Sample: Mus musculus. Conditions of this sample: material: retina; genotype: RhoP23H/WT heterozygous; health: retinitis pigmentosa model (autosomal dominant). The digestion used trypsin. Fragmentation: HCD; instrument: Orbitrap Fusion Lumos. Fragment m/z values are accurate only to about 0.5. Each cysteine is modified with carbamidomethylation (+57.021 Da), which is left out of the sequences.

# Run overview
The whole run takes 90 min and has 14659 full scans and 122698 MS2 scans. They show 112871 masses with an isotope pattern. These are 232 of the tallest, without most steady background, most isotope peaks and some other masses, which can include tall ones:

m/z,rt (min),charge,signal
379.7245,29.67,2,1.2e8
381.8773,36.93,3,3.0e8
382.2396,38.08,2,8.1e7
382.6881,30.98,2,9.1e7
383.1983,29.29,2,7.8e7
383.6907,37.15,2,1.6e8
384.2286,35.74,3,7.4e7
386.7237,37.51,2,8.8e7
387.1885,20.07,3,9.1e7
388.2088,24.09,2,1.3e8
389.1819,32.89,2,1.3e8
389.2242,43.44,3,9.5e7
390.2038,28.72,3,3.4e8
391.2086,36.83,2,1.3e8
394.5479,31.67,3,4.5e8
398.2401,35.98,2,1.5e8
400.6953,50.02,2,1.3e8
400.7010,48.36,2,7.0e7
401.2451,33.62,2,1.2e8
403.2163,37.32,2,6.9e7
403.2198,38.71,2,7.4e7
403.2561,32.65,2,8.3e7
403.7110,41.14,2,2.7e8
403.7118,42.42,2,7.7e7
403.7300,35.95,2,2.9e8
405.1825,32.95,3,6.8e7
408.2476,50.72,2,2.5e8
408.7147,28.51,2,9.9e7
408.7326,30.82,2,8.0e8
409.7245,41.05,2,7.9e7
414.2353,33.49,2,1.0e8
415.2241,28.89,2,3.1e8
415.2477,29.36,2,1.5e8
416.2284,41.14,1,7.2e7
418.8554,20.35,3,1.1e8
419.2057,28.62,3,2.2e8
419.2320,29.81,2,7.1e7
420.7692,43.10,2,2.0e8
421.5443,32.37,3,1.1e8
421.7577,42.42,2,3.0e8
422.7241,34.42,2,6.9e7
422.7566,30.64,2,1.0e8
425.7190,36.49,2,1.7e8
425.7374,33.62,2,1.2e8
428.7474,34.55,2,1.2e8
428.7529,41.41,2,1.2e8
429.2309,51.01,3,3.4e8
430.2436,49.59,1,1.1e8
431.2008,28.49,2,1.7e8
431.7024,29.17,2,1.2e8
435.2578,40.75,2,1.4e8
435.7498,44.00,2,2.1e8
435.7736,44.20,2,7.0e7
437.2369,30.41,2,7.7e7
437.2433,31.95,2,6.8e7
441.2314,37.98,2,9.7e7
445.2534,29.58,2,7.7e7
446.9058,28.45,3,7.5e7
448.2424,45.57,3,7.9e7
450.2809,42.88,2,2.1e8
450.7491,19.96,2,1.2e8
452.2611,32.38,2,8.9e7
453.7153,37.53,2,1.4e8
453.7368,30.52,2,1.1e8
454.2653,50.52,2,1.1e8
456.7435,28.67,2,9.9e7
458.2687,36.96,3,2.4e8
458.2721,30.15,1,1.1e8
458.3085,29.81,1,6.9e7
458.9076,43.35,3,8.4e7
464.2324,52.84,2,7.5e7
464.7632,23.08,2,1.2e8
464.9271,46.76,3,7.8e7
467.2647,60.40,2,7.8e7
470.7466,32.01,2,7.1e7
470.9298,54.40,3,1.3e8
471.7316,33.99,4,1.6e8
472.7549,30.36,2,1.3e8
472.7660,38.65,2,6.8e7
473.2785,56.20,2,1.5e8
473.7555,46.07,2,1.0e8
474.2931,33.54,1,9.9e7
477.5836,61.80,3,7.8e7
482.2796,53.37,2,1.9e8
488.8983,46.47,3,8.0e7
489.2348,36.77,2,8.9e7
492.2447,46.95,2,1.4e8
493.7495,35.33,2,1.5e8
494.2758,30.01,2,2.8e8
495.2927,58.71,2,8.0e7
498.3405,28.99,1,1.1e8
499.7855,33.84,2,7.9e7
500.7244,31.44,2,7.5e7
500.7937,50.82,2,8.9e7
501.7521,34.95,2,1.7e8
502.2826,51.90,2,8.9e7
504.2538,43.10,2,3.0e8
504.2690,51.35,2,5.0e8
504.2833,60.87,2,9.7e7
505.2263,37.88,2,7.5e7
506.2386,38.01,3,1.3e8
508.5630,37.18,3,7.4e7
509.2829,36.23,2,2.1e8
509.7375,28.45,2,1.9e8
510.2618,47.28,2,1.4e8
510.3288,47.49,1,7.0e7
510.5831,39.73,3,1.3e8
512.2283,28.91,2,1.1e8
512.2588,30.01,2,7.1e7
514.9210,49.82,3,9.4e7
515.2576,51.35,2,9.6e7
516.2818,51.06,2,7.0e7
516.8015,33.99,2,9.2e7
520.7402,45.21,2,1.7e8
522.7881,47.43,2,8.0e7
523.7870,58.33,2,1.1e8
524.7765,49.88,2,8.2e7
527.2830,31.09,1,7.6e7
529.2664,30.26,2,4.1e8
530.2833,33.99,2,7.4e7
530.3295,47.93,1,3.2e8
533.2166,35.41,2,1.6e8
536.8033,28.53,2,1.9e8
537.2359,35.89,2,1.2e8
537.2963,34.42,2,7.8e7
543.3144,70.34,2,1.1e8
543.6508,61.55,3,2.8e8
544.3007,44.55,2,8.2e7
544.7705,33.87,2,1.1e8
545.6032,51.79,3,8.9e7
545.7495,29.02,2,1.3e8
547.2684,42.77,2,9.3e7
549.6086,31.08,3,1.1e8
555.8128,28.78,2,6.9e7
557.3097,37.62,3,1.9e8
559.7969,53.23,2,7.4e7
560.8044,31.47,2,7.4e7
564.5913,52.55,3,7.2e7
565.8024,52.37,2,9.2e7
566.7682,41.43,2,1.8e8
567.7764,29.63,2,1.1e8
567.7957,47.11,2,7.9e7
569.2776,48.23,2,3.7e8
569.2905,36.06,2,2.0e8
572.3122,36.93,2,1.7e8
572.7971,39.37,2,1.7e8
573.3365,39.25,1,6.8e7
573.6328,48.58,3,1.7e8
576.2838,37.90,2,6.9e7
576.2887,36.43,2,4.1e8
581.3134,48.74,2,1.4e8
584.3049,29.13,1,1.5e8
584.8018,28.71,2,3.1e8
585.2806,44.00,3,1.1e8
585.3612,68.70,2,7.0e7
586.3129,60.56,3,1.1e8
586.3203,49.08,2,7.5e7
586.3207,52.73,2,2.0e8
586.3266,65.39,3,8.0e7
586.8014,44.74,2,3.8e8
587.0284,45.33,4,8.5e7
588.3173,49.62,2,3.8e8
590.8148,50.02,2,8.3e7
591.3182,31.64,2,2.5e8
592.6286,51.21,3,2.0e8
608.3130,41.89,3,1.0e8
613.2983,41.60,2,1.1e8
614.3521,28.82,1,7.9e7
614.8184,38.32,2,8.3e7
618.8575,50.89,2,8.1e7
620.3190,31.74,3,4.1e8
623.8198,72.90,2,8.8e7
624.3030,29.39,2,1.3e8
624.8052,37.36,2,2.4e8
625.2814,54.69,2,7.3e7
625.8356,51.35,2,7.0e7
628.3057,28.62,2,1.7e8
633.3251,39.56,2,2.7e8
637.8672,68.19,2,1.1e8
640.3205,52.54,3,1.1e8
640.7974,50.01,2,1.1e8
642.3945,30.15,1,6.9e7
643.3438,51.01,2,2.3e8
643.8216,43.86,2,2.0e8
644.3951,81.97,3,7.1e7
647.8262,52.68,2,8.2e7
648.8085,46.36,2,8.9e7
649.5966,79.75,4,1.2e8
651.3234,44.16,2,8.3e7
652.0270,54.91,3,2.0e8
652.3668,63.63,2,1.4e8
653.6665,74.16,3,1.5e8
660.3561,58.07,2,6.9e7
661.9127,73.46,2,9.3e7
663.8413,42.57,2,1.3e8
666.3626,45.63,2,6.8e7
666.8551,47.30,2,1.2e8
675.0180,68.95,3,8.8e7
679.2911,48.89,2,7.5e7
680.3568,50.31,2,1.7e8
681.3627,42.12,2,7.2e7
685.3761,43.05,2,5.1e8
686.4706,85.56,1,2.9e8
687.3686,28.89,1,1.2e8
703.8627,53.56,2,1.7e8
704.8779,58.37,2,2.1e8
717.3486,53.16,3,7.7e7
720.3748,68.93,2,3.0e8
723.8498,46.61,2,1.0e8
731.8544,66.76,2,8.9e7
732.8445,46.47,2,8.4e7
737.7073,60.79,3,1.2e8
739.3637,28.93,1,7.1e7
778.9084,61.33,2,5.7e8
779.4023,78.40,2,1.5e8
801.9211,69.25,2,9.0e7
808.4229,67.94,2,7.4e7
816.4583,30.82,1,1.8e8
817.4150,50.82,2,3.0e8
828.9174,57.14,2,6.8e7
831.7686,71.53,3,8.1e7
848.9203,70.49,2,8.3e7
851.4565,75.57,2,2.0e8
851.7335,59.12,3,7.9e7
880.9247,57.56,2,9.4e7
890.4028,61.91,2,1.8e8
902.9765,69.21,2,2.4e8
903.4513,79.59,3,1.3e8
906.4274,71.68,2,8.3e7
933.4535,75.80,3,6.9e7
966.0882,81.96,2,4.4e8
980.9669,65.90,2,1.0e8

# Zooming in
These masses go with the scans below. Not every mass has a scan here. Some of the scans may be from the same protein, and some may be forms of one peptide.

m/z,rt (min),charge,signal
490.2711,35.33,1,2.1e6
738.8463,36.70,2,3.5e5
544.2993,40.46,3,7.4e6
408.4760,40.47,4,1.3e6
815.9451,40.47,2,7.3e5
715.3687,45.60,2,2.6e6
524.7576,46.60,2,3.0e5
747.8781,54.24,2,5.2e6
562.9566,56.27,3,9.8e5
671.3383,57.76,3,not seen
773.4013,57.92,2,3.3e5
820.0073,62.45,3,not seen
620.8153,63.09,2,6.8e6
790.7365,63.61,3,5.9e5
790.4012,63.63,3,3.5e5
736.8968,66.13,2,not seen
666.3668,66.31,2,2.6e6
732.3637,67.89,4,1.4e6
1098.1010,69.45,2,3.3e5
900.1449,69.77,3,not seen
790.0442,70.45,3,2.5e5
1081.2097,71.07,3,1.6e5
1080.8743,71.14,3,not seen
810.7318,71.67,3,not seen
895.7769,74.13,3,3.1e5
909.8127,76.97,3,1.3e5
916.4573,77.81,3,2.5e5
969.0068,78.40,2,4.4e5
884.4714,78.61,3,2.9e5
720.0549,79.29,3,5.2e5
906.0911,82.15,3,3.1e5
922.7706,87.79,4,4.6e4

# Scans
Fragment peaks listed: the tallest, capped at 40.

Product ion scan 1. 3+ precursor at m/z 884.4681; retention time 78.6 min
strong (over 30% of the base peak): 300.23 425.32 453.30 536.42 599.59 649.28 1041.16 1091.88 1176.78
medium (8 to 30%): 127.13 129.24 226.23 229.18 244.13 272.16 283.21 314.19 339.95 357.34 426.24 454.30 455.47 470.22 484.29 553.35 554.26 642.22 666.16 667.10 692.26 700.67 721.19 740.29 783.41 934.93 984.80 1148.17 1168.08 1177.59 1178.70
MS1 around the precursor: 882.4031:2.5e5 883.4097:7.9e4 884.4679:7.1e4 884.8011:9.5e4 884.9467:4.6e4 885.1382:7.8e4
Fragment annotation: b2 at 129.24, a3 at 272.16, b3-NH3 at 283.21, b3 at 300.23, b4 at 357.34, b5-NH3 at 453.30, b5 at 470.22, y4-H2O at 484.29, b6-H2O at 553.35, b6-NH3 at 554.26, y5 at 599.59, y12++ at 692.26, b8 at 783.41, y17++ at 934.93, y18++ at 984.80, y19++ at 1041.16, y20++ at 1091.88, y21++ at 1148.17, y22++ at 1176.78
Proposed peptide: AGK(carb)GLTIVGSVLEGTFLDNHPQAQR
Probability correct: 0.40
Source protein: Solute carrier family 12 member 5 (Slc12a5, Q91V14), if the peptide is right

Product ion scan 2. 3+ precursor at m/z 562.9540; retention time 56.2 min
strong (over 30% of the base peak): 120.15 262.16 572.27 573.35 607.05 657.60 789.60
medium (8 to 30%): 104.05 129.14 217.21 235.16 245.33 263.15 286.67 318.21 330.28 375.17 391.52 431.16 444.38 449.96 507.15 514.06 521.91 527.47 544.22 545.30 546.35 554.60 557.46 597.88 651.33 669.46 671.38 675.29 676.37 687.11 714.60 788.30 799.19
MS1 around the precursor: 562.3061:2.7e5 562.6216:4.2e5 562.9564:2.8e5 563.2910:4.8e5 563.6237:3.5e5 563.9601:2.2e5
Fragment annotation: imm. M at 104.05, y3 at 318.21, b7-H2O++ at 391.52, y4 at 431.16, y8++ at 444.38, b8++ or b4-H2O at 449.96, b9++ at 507.15, y5 at 544.22, b10++ at 572.27, y6 at 675.29, y7 at 788.30
Proposed peptide: Q(deam)HSNSNMVIMLIGNK
Probability correct: 0.45
Not ruled out: QHSNSNMVIMLIGNK with an M+1 precursor, 0.35; QHSNSN(deam)MVIMLIGNK, 0.05
Source protein: Ras-related protein Rab-2A (Rab2a, P53994)

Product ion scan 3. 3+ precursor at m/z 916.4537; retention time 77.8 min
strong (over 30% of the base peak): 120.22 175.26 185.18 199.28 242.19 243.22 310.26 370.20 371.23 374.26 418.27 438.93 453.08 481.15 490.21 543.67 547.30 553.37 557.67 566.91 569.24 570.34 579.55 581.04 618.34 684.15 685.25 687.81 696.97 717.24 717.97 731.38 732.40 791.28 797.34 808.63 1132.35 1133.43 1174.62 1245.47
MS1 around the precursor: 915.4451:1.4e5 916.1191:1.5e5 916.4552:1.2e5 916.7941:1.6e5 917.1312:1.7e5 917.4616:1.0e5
Fragment annotation: y2 at 310.26, b3 at 418.27, y3 at 438.93, y4 at 553.37, b9++ at 566.91, b4 at 581.04, y5 at 684.15, y5 13C at 685.25, y11++ at 687.81, b6 at 791.28, y6 at 797.34, y14++ at 808.63, b9 at 1132.35, y9 at 1174.62, y10 at 1245.47
Proposed peptide: FNRYPLIIDPSGQ(deam)ATEFIMNEYK
Probability correct: 0.30
Not ruled out: FNRYPLIIDPSGQATEFIMNEYK with an M+1 precursor, 0.05
Source protein: Cytoplasmic dynein 1 heavy chain 1 (Dync1h1, Q9JHU4), if the peptide is right

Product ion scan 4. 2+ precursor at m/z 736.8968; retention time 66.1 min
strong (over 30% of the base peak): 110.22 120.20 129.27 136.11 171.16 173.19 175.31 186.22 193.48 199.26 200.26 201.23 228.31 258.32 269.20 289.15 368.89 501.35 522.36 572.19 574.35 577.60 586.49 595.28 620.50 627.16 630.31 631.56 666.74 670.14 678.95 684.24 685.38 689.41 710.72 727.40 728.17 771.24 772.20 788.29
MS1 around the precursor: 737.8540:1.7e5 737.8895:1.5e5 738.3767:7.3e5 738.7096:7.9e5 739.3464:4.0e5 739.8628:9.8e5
Fragment annotation: b2 at 171.16, y1 at 175.31, b5 or y11++ at 572.19, y6 at 574.35, y7 at 689.41, precursor-H2O++ at 728.17, y8 at 788.29
Proposed peptide: AVCQLLVDAGASLR
Probability correct: 0.90
Source protein: Diacylglycerol kinase iota (Dgki, D3YWQ0)

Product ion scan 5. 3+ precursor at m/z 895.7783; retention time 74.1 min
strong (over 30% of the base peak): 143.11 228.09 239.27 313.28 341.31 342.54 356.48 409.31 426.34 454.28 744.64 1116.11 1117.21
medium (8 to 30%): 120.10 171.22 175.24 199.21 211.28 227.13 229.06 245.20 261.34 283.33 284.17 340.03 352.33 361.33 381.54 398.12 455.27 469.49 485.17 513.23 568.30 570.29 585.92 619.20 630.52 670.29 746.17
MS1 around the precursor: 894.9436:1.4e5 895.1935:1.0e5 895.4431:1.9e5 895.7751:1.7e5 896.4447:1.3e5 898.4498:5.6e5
Fragment annotation: imm. F at 120.10, a2 at 143.11, b2 or b4++ at 171.22, y2 at 261.34, b3 at 284.17, b4 at 341.31, y3 at 398.12, b5 at 454.28, b5 13C at 455.27, y5 at 570.29, y19+++ at 744.64, y19++ at 1116.11
Proposed peptide: GLLGLPEEETELDNLTEFNTAHNK with an M+1 precursor
Probability correct: 0.85
Source protein: Nuclear inhibitor of protein phosphatase 1 (Ppp1r8, Q8R3G1)

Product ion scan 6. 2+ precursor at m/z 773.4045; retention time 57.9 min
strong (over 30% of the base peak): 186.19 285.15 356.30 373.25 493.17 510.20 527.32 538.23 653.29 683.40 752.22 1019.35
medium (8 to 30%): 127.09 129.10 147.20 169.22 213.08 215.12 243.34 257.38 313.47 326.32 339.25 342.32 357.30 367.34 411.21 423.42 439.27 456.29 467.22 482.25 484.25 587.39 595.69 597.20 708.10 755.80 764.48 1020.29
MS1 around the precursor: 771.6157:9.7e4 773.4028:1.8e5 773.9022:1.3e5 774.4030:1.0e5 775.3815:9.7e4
Fragment annotation: y1-H2O at 129.10, y1 at 147.20, b2-NH3 at 169.22, b2 at 186.19, b3 at 285.15, b4-NH3 at 339.25, b4 at 356.30, b4 13C at 357.30, y3 at 423.42, y9++ or b5-NH3 at 510.20, b5 at 527.32, y4 at 538.23, y5 at 653.29, y6 at 752.22, precursor-H2O++ at 764.48, y9 at 1019.35, y9 13C at 1020.29
Proposed peptide: ANVAK(carb)PGLVDDFEK
Probability correct: 0.90
Source protein: ATP synthase peripheral stalk subunit d, mitochondrial (Atp5pd, Q9DCX2)

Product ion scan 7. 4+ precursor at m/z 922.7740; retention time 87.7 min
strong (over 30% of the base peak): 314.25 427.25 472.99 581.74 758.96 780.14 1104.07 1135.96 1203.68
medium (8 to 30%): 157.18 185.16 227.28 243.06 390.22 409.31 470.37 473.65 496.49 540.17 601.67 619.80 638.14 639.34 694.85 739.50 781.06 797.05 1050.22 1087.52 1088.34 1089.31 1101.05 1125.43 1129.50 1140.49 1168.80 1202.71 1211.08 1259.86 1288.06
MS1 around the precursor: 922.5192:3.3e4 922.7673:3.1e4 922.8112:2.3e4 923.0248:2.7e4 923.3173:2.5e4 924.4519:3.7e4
Fragment annotation: a2 at 157.18, b2 at 185.16, b3 at 314.25, b4-H2O at 409.31, b4 at 427.25, y16+++ at 581.74, y14++ at 758.96, y30+++ at 1125.43, y11 at 1202.71
Proposed peptide: IAELEMGLLHLQQNIEIPEISLPIHPIITNVAK with an M+1 precursor
Probability correct: 0.75
Source protein: Cytoplasmic dynein 1 heavy chain 1 (Dync1h1, Q9JHU4), if the peptide is right

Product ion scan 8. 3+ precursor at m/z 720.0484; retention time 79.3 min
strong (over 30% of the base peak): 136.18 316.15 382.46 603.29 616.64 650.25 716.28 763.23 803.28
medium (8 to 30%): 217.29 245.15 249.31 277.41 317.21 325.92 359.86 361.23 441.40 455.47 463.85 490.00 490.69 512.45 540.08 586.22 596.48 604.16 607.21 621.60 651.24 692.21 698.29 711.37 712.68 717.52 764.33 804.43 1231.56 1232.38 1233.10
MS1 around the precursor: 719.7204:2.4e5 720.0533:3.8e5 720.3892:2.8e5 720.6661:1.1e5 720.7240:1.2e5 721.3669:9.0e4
Fragment annotation: imm. Y at 136.18, y3 at 361.23, b7++ at 382.46, y4 at 490.00, b10++ or y5-NH3 at 586.22, y5 at 603.29, y5 13C at 604.16, y11++ at 616.64, b11++ at 621.60, y12++ or y6-H2O at 698.29, y6 at 716.28, y7 at 803.28, y7 13C at 804.43, y11 at 1231.56, y11 13C at 1232.38
Proposed peptide: AHQAN(deam)QLYPFAISLIESVR
Probability correct: 0.35
Not ruled out: AHQANQ(deam)LYPFAISLIESVR, 0.25; AHQ(deam)ANQLYPFAISLIESVR, 0.15; AHQANQLYPFAISLIESVR with an M+1 precursor, 0.10
Source protein: Cytoplasmic dynein 1 heavy chain 1 (Dync1h1, Q9JHU4)

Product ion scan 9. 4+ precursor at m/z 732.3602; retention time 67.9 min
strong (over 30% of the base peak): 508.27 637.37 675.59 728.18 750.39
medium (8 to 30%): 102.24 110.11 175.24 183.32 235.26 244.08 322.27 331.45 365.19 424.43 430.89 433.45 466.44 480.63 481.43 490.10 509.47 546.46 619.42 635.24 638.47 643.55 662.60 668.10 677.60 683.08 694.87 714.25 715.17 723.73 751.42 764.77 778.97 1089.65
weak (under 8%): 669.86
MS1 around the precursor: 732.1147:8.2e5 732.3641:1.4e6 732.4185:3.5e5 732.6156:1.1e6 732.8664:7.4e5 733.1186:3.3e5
Fragment annotation: imm. H at 110.11, y1 at 175.24, b2 at 235.26, y2 at 322.27, b8++ at 433.45, y3 at 508.27, y3 13C at 509.47, b10++ at 546.46, y4-H2O at 619.42, b6 at 635.24, y4 at 637.37, y4 13C at 638.47, precursor-H2O++++ at 728.18, y5 at 750.39, y5 13C at 751.42, b14++ at 778.97
Proposed peptide: HPNGTQETILLNHTFN(deam)ETQIEWFR
Probability correct: 0.50
Not ruled out: HPNGTQETILLNHTFNETQ(deam)IEWFR, 0.20; HPNGTQETILLNHTFNETQIEWFR with an M+1 precursor, 0.15; HPNGTQETILLN(deam)HTFNETQIEWFR, 0.05
Source protein: Aconitate hydratase, mitochondrial (Aco2, Q99KI0)

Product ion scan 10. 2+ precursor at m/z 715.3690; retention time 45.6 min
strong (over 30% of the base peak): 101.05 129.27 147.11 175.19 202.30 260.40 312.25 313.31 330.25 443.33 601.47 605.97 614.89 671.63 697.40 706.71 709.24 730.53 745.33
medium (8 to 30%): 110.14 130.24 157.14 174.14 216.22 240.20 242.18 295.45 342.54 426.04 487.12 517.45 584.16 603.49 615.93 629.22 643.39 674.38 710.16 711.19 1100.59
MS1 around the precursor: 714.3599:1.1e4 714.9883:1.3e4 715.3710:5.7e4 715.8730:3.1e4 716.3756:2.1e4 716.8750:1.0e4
Fragment annotation: y1-H2O at 129.27, y1 at 147.11, a2 at 174.14, b2 at 202.30, y2-H2O at 242.18, y2 at 260.40, b3-H2O at 312.25, b3 at 330.25, b4 at 443.33, y5 at 601.47, y10++ at 614.89, precursor-H2O++ at 706.71, y6 at 730.53, y9 at 1100.59
Proposed peptide: NSQLEQENNLLK
Probability correct: 0.99
Source protein: TSC22 domain family protein 1 (Tsc22d1, D3YW86)

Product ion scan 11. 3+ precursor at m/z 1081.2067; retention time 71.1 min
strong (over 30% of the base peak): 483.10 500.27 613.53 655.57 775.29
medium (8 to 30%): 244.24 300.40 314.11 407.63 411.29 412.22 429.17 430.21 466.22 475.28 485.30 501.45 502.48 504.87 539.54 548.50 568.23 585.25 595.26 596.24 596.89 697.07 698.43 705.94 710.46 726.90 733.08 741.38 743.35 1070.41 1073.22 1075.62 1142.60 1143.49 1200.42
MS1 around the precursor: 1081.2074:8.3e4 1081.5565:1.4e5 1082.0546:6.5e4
Fragment annotation: b2 at 244.24, y4 at 475.28, b8++ at 504.87, b9++ at 548.50, b11++ at 655.57, b12++ at 705.94, b13++ at 741.38, b6 at 743.35
Proposed peptide: SRQELEQHSVDTASTSDAVTFITYVQSLK with an M+1 precursor
Probability correct: 0.35
Source protein: Cytoplasmic dynein 1 heavy chain 1 (Dync1h1, Q9JHU4), if the peptide is right

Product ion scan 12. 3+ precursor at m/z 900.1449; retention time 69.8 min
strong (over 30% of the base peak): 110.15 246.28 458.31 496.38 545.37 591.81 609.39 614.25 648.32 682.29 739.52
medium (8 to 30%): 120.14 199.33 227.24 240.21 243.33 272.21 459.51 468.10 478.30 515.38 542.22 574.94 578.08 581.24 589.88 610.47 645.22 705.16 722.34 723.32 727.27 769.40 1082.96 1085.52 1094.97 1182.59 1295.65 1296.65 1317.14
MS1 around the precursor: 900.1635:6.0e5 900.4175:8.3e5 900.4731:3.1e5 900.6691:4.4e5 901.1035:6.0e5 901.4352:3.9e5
Fragment annotation: imm. H at 110.15, y2 or b3 at 272.21, y3 at 458.31, y3 13C at 459.51, b5-H2O at 478.30, b5 at 496.38, y4 at 515.38, y10++ at 589.88, b6 at 609.39, b6 13C at 610.47, y5 at 614.25, b7 at 722.34, b7 13C at 723.32
Proposed peptide: DGVSHLIQSGGLGGLQHNTVLVGWPR with an M+1 precursor
Probability correct: 0.65
Not ruled out: DGVSHLIQSGGLGGLQ(deam)HNTVLVGWPR, 0.15; DGVSHLIQSGGLGGLQHN(deam)TVLVGWPR, 0.05
Source protein: Solute carrier family 12 member 5 (Slc12a5, Q91V14)

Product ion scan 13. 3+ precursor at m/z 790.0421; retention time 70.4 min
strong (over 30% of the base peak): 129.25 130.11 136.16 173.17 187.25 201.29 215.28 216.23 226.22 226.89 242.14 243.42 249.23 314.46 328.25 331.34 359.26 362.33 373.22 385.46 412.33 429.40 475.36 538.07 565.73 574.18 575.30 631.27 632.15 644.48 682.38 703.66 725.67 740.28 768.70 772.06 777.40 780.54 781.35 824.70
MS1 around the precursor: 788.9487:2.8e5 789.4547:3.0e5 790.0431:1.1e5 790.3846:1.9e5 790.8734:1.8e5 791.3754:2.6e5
Fragment annotation: imm. Y at 136.16, b2 at 173.17, y4 at 362.33, b4 at 373.22, y5 at 475.36, b6 at 575.30
Proposed peptide: ATEAMAPQLSLDNCYEVLSAGK
Probability correct: 0.90
Source protein: Kelch repeat and BTB domain-containing protein 11 (Kbtbd11, Q8BNW9)

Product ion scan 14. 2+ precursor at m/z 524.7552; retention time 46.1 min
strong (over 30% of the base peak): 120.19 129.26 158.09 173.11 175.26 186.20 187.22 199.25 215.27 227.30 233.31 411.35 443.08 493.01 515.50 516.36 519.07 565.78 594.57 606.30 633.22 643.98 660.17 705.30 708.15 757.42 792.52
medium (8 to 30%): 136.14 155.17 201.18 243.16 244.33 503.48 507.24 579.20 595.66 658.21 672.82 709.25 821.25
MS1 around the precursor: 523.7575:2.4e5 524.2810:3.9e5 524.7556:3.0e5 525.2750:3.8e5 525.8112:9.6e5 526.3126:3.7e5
Fragment annotation: a2 at 158.09, y1 at 175.26, b2 at 186.20, y5 at 705.30, y6 at 792.52
Proposed peptide: NAASWALCR
Probability correct: 0.99
Source protein: E3 ubiquitin-protein ligase Midline-1 (Mid1, O70583)

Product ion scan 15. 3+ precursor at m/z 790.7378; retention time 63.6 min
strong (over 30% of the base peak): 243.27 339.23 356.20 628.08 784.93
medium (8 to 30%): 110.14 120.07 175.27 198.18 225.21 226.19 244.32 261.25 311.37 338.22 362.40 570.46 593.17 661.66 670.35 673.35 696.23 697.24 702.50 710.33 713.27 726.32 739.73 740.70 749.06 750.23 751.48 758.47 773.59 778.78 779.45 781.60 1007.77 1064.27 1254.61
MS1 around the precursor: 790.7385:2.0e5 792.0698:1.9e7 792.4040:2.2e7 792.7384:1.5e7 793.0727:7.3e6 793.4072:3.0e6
Fragment annotation: imm. H at 110.14, imm. F at 120.07, y1 at 175.27, b2-H2O at 225.21, b2 at 243.27, b3-H2O at 338.22, b3-NH3 or y5++ at 339.23, b3 at 356.20, y10++ at 628.08, y16++ at 1007.77, y17++ at 1064.27, y10 at 1254.61
Proposed peptide: QNLFTTWSHHLQQANIQFR with an M+1 precursor
Probability correct: 0.90
Source protein: Cytoplasmic dynein 1 heavy chain 1 (Dync1h1, Q9JHU4)

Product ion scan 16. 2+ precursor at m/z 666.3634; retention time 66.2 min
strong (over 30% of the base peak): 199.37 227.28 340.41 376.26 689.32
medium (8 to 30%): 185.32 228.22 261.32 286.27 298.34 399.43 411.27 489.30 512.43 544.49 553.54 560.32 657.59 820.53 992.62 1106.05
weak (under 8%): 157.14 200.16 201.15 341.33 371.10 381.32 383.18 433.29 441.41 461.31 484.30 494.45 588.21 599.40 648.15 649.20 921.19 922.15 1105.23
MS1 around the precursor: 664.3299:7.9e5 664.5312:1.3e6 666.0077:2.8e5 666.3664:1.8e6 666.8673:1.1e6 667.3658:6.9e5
Fragment annotation: a2 at 157.14, b2 at 185.32, y2 at 261.32, y3 at 376.26, y4 at 489.30, y5 at 560.32, precursor-H2O++ at 657.59
Proposed peptide: ALSSGASVVAIDNK
Probability correct: 0.90
Source protein: TSC22 domain family protein 1 (Tsc22d1, D3YW86)

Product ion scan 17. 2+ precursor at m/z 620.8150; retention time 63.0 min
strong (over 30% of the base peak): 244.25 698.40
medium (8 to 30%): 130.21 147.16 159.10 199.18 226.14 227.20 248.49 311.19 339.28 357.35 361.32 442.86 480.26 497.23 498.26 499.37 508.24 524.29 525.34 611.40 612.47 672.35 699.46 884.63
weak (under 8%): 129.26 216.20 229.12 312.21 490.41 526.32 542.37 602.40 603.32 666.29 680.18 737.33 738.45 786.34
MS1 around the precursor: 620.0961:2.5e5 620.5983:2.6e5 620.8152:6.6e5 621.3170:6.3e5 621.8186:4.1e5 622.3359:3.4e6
Fragment annotation: y1-H2O at 129.26, y1-NH3 at 130.21, y1 at 147.16, imm. W at 159.10, a2 at 216.20, b2-H2O at 226.14, b2 at 244.25, b3-H2O at 339.28, b3 at 357.35, y3 at 361.32, y7++ at 442.86, y8-H2O++ at 490.41, y4 at 524.29, b4-H2O at 525.34, a5 at 602.40, y5 at 611.40, y5 13C at 612.47, y6 at 698.40, y7 at 884.63
Proposed peptide: ENLWSSYLTK
Probability correct: 0.99
Source protein: Solute carrier family 12 member 5 (Slc12a5, Q91V14)

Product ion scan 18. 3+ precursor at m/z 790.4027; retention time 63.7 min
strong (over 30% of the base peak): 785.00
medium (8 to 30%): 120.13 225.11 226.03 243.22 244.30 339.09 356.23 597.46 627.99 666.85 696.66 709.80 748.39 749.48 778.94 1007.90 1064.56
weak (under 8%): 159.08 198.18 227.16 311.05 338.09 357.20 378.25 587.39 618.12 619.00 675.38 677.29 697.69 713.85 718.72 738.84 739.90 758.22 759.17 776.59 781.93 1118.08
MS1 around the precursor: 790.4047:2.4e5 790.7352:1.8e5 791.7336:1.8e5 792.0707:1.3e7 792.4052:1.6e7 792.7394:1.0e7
Fragment annotation: imm. F at 120.13, imm. W at 159.08, b2-H2O at 225.11, b2-NH3 or y3++ at 226.03, b2 at 243.22, b3-H2O at 338.09, b3-NH3 or y5++ at 339.09, b3 at 356.23, b5-NH3 at 587.39, y10++ at 627.99, y11++ at 696.66, y17+++ at 709.80, y12++ at 739.90, y6 at 748.39, y16++ at 1007.90
Proposed peptide: QNLFTTWSHHLQQANIQFR
Probability correct: 0.99
Source protein: Cytoplasmic dynein 1 heavy chain 1 (Dync1h1, Q9JHU4)

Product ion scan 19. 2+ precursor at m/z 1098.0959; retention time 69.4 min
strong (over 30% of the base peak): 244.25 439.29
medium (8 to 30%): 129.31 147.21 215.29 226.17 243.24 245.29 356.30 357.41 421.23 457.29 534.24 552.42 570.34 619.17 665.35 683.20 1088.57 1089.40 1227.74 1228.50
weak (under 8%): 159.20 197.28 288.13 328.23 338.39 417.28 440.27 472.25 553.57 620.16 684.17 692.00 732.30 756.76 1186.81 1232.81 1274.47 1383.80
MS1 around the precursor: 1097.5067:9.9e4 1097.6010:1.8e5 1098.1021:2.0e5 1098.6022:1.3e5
Fragment annotation: y1-H2O at 129.31, y1 at 147.21, a2 at 215.29, y2-H2O or b2-NH3 at 226.17, b2 at 243.24, y2 at 244.25, a3 at 328.23, b3-H2O at 338.39, b3 at 356.30, y3 at 357.41, b4-H2O at 439.29, b4-H2O 13C at 440.27, b4 at 457.29, y4 at 472.25, b5-H2O at 552.42, b5-H2O 13C at 553.57, b5 at 570.34, b6-H2O at 665.35, y14++ at 756.76, precursor-H2O++ at 1088.57, y11 at 1227.74, b11 at 1232.81, y13 at 1383.80
Proposed peptide: EILTLLQGVHQGTGFQDIPK with an M+1 precursor
Probability correct: 0.45
Not ruled out: EILTLLQ(deam)GVHQGTGFQDIPK, 0.40
The 1 Da shift has two readings: isotope or deamidation.
Source protein: Translin (Tsn, Q62348)

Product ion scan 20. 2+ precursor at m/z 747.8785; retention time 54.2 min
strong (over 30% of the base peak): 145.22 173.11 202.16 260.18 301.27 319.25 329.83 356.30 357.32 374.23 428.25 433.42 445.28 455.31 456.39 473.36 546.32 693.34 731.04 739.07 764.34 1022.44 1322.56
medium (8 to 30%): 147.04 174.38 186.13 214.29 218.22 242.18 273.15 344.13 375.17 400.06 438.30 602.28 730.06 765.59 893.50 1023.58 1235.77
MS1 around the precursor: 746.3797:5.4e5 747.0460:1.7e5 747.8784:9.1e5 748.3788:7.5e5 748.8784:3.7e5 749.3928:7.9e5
Fragment annotation: a2 at 145.22, y1 at 147.04, b2 at 173.11, y2 at 218.22, b3-H2O at 242.18, b3 at 260.18, y3 at 319.25, b4-H2O at 356.30, b4 at 374.23, y4 at 433.42, y8-H2O++ at 438.30, a5 at 445.28, b5-H2O at 455.31, b5 at 473.36, y5 at 546.32, b6 at 602.28, y6 at 693.34, precursor-H2O++ at 739.07, y7 at 764.34, y8 at 893.50, y9 at 1022.44, y9 13C at 1023.58, y11 at 1235.77, y12 at 1322.56
Proposed peptide: TASNVEEAFINTAK
Probability correct: 0.99
Source protein: Ras-related protein Rab-2A (Rab2a, P53994)

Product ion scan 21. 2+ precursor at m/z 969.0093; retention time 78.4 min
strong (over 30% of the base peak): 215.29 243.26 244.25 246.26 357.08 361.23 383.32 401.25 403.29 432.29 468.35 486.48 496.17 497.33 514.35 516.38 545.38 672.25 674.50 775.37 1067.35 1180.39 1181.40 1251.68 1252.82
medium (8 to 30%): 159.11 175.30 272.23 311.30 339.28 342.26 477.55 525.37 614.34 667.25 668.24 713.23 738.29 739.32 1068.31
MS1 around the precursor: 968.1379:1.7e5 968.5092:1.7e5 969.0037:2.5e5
Fragment annotation: imm. W at 159.11, y1 at 175.30, b2 at 244.25, b3-H2O at 339.28, b3 at 357.08, y3 at 403.29, y4 at 516.38, b4-H2O at 525.37, y6 at 672.25
Proposed peptide: ENLWSSYLTK(carb)GVIVER
Probability correct: 0.40
Source protein: Solute carrier family 12 member 5 (Slc12a5, Q91V14), if the peptide is right

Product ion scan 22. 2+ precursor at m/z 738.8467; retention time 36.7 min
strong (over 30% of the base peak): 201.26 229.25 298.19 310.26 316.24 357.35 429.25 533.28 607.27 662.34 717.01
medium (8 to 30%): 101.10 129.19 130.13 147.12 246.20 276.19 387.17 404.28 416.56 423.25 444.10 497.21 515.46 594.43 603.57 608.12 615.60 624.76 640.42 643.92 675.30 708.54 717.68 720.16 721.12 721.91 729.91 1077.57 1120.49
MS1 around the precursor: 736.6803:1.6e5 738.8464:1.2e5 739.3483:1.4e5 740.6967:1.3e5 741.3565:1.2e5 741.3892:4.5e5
Fragment annotation: y1-H2O at 129.19, y1 at 147.12, a2 at 201.26, b2 at 229.25, y2 at 276.19, b3 at 357.35, y3-NH3 at 387.17, y3 at 404.28, b4 at 444.10, b5-H2O at 497.21, b5 at 515.46, y4 at 533.28, y10++ at 624.76, y5 at 662.34, precursor-H2O++ at 729.91, y9 at 1120.49
Proposed peptide: DLQSAEK(carb)EEQEK
Probability correct: 0.90
Source protein: Synaptotagmin-1 (Syt1, P46096)

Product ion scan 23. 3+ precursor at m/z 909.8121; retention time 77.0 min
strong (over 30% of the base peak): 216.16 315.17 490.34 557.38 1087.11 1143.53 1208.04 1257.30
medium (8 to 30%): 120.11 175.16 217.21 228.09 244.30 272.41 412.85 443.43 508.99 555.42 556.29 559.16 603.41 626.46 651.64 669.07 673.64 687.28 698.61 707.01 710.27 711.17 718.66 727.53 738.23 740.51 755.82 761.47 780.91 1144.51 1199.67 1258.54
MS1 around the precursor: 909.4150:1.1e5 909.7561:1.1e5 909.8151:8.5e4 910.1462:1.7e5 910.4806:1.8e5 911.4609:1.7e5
Fragment annotation: y1 at 175.16, b2 at 216.16, b3 at 315.17, y4 at 490.34, y5 at 603.41, y19+++ at 687.28, b13-H2O++ at 711.17, b7 at 740.51, b14++ at 755.82, y21++ at 1143.53
Proposed peptide: SQVQLLALDGHLYAVGGECLLSVER
Probability correct: 0.90
Source protein: Kelch repeat and BTB domain-containing protein 11 (Kbtbd11, Q8BNW9)

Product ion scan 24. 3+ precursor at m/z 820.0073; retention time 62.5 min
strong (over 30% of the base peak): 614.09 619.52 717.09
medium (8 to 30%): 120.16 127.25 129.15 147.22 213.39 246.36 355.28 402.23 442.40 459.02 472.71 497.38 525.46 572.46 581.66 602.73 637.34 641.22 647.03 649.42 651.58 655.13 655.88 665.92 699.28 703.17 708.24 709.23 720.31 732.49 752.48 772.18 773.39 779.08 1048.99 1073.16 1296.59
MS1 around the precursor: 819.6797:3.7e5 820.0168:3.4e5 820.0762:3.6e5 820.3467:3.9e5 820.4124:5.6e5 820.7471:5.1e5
Fragment annotation: imm. F at 120.16, y1-H2O at 129.15, y1 at 147.22, y4 at 402.23, y5-NH3 at 442.40, b9++ at 525.46, y6 at 619.52, y7 at 732.49, b7 at 772.18
Proposed peptide: DMHGDSEYNIM(ox)FGPDICGPGTK with an M+1 precursor
Probability correct: 0.60
Not ruled out: DMHGDSEYN(deam)IM(ox)FGPDICGPGTK, 0.10
The 1 Da shift has two readings: isotope or deamidation.
Source protein: Calreticulin (Calr, P14211), if the peptide is right

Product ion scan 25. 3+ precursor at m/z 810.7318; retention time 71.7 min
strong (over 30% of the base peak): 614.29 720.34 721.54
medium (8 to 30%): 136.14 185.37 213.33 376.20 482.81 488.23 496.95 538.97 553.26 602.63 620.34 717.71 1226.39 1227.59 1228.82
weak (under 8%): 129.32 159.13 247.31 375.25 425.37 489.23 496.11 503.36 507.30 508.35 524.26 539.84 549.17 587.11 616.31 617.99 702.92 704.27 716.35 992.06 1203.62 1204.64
Fragment annotation: imm. Y at 136.14, y3++ at 213.33, b2 at 247.31, y3 at 425.37, y4-NH3 at 507.30, y4 at 524.26, b9++ at 553.26, b10++ at 602.63, y10++ at 614.29, y6 at 720.34, b10 at 1203.62, b10 13C at 1204.64, y10 at 1226.39
Proposed peptide: MDLEKPNYIVPDYMPVVYDK with an M+1 precursor
Probability correct: 0.55
Not ruled out: MDLEKPN(deam)YIVPDYMPVVYDK, 0.25
The 1 Da shift has two readings: isotope or deamidation.
Source protein: Cytoplasmic dynein 1 heavy chain 1 (Dync1h1, Q9JHU4), if the peptide is right

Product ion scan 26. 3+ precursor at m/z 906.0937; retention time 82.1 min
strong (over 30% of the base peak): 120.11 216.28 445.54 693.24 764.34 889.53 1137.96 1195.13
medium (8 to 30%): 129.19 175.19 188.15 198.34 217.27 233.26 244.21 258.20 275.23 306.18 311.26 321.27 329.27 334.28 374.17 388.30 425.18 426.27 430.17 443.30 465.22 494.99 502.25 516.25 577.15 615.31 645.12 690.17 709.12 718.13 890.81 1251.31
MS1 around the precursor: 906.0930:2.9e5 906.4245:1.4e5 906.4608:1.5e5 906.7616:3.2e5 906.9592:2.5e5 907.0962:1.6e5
Fragment annotation: imm. F at 120.11, y1-H2O at 129.19, a2 at 188.15, b2 at 216.28, y2-NH3 at 258.20, y2 at 275.23, b3-H2O at 311.26, b3 at 329.27, y3 at 388.30, b4-H2O at 425.18, b4-NH3 at 426.27, b4 at 443.30, y7++ at 445.54, y8++ at 494.99, y4 at 516.25, b12-H2O++ at 718.13, y7 at 889.53, y18++ at 1137.96, y20++ at 1251.31
Proposed peptide: NTLNPYYNESFSFEVPFEQIQK with a sodium ion in place of a proton (+21.982 Da) (unlocalised)
Probability correct: 0.40
Source protein: Synaptotagmin-1 (Syt1, P46096), if the peptide is right

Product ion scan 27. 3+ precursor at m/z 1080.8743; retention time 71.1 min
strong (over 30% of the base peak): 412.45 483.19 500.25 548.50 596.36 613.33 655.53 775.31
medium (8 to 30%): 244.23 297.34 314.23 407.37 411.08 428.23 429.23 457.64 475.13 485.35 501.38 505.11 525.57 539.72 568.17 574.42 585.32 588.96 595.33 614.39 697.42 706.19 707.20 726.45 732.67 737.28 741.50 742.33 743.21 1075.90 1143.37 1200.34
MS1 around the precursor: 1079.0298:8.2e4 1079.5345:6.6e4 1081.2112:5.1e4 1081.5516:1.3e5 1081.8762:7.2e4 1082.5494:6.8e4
Fragment annotation: b2 at 244.23, b4-H2O at 483.19, b8++ at 505.11, b9++ at 548.50, y5 at 574.42, b5-H2O at 596.36, b11++ at 655.53, b12++ at 706.19, b6-NH3 at 726.45, b13++ at 741.50, y13++ at 743.21
Proposed peptide: SRQELEQHSVDTASTSDAVTFITYVQSLK
Probability correct: 0.90
Source protein: Cytoplasmic dynein 1 heavy chain 1 (Dync1h1, Q9JHU4)

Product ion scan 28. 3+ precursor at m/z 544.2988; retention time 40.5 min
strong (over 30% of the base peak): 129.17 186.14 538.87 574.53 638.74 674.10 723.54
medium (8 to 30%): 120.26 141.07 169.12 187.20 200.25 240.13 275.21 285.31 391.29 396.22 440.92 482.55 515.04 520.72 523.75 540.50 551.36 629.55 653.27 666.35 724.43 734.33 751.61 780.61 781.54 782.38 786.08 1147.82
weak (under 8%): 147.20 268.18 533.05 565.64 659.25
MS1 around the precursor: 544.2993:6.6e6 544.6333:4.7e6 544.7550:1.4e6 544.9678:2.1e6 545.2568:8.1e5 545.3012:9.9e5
Against scan 6, the neutral mass is about 85.08 Da heavier. The peaks in common include scan 6's b2, b3 and y1.
Fragment annotation: imm. F at 120.26, y1-H2O at 129.17, y1 at 147.20, b2-NH3 at 169.12, b2 at 186.14, b3-NH3 at 268.18, y2 at 275.21, b3 at 285.31, y6++ at 391.29, y7++ at 440.92, y4 at 551.36, y10-H2O++ at 565.64, y10++ at 574.53, y11-H2O++ at 629.55, y11++ at 638.74, y5 at 666.35, y12++ at 674.10, y13++ at 723.54, b8 at 751.61, y14++ at 780.61, y10 at 1147.82
Proposed peptide: ANVAKPGLVDDFEKK
Probability correct: 0.99
Source protein: ATP synthase peripheral stalk subunit d, mitochondrial (Atp5pd, Q9DCX2)

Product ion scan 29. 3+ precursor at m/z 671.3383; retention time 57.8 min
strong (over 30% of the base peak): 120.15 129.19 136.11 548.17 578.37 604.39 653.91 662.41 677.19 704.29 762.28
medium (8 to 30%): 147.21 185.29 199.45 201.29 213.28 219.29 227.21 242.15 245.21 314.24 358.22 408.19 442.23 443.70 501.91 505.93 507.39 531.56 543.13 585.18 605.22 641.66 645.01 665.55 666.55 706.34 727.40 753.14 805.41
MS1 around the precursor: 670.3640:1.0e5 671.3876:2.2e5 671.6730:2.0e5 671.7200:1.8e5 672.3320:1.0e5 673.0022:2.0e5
Fragment annotation: b2-H2O at 227.21, b2 at 245.21, b3 at 358.22, y11++ at 585.18, precursor-H2O+++ at 665.55, y13++ at 677.19, y15++ at 762.28
Proposed peptide: EDLMGLAIGTHGSN(deam)IQQAR
Probability correct: 0.30
Not ruled out: EDLMGLAIGTHGSNIQQAR with an M+1 precursor, 0.15; EDLMGLAIGTHGSNIQQ(deam)AR, 0.05
Source protein: RNA-binding protein FXR1 (Fxr1, Q61584), if the peptide is right

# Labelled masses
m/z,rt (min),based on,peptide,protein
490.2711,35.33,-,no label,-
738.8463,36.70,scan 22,DLQSAEK(carb)EEQEK,Syt1
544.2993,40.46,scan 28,ANVAKPGLVDDFEKK,Atp5pd
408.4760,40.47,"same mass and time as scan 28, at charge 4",ANVAKPGLVDDFEKK,Atp5pd
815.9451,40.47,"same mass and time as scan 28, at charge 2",ANVAKPGLVDDFEKK,Atp5pd
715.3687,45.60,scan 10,NSQLEQENNLLK,Tsc22d1
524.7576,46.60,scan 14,NAASWALCR,Mid1
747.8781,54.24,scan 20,TASNVEEAFINTAK,Rab2a
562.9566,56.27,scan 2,Q(deam)HSNSNMVIMLIGNK (modification uncertain),Rab2a
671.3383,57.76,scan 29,EDLMGLAIGTHGSN(deam)IQQAR (only a guess),"Fxr1, if the peptide is right"
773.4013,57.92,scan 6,ANVAK(carb)PGLVDDFEK,Atp5pd
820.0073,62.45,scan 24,DMHGDSEYNIM(ox)FGPDICGPGTK with an M+1 precursor (uncertain),"Calr, if the peptide is right"
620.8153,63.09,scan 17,ENLWSSYLTK,Slc12a5
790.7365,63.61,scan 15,QNLFTTWSHHLQQANIQFR with an M+1 precursor,Dync1h1
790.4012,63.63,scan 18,QNLFTTWSHHLQQANIQFR,Dync1h1
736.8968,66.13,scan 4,AVCQLLVDAGASLR,Dgki
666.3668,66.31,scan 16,ALSSGASVVAIDNK,Tsc22d1
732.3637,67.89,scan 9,HPNGTQETILLNHTFN(deam)ETQIEWFR (modification uncertain),Aco2
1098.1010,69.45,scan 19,EILTLLQGVHQGTGFQDIPK with an M+1 precursor (uncertain),Tsn
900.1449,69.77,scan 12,DGVSHLIQSGGLGGLQHNTVLVGWPR with an M+1 precursor (modification uncertain),Slc12a5
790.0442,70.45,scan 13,ATEAMAPQLSLDNCYEVLSAGK,Kbtbd11
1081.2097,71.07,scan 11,SRQELEQHSVDTASTSDAVTFITYVQSLK with an M+1 precursor (only a guess),"Dync1h1, if the peptide is right"
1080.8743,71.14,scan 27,SRQELEQHSVDTASTSDAVTFITYVQSLK,Dync1h1
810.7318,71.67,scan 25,MDLEKPNYIVPDYMPVVYDK with an M+1 precursor (uncertain),"Dync1h1, if the peptide is right"
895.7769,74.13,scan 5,GLLGLPEEETELDNLTEFNTAHNK with an M+1 precursor,Ppp1r8
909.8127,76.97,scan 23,SQVQLLALDGHLYAVGGECLLSVER,Kbtbd11
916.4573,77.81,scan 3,FNRYPLIIDPSGQ(deam)ATEFIMNEYK (only a guess),"Dync1h1, if the peptide is right"
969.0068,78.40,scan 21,ENLWSSYLTK(carb)GVIVER (only a guess),"Slc12a5, if the peptide is right"
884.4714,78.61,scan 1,AGK(carb)GLTIVGSVLEGTFLDNHPQAQR (only a guess),"Slc12a5, if the peptide is right"
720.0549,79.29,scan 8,AHQAN(deam)QLYPFAISLIESVR (modification uncertain),Dync1h1
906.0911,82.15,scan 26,NTLNPYYNESFSFEVPFEQIQK with a sodium ion in place of a proton (+21.982 Da); the site is not settled (only a guess),"Syt1, if the peptide is right"
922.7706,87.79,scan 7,IAELEMGLLHLQQNIEIPEISLPIHPIITNVAK with an M+1 precursor (uncertain),"Dync1h1, if the peptide is right"

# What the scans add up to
- Scans 2 and 20: 2 peptides of Ras-related protein Rab-2A (Rab2a, P53994). These scans cover residues 106-120 and 152-165 of its 212 residues.
- Scans 6 and 28: 2 peptides of ATP synthase peripheral stalk subunit d, mitochondrial (Atp5pd, Q9DCX2). These scans cover residues 59-73 of its 161 residues.
- Scans 8, 15, 18 and 27: 3 peptides of Cytoplasmic dynein 1 heavy chain 1 (Dync1h1, Q9JHU4). These scans cover residues 766-784, 1147-1175 and 3524-3542 of its 4644 residues. Scans 3, 7, 11 and 25 may belong here too.
- Scans 10 and 16: 2 peptides of TSC22 domain family protein 1 (Tsc22d1, D3YW86). These scans cover residues 4-17 and 51-62 of its 107 residues.
- Scans 12 and 17: 2 peptides of Solute carrier family 12 member 5 (Slc12a5, Q91V14). These scans cover residues 379-388 and 775-800 of its 1138 residues. Scans 1 and 21 may belong here too.
- Scans 13 and 23: 2 peptides of Kelch repeat and BTB domain-containing protein 11 (Kbtbd11, Q8BNW9). These scans cover residues 229-250 and 409-433 of its 633 residues.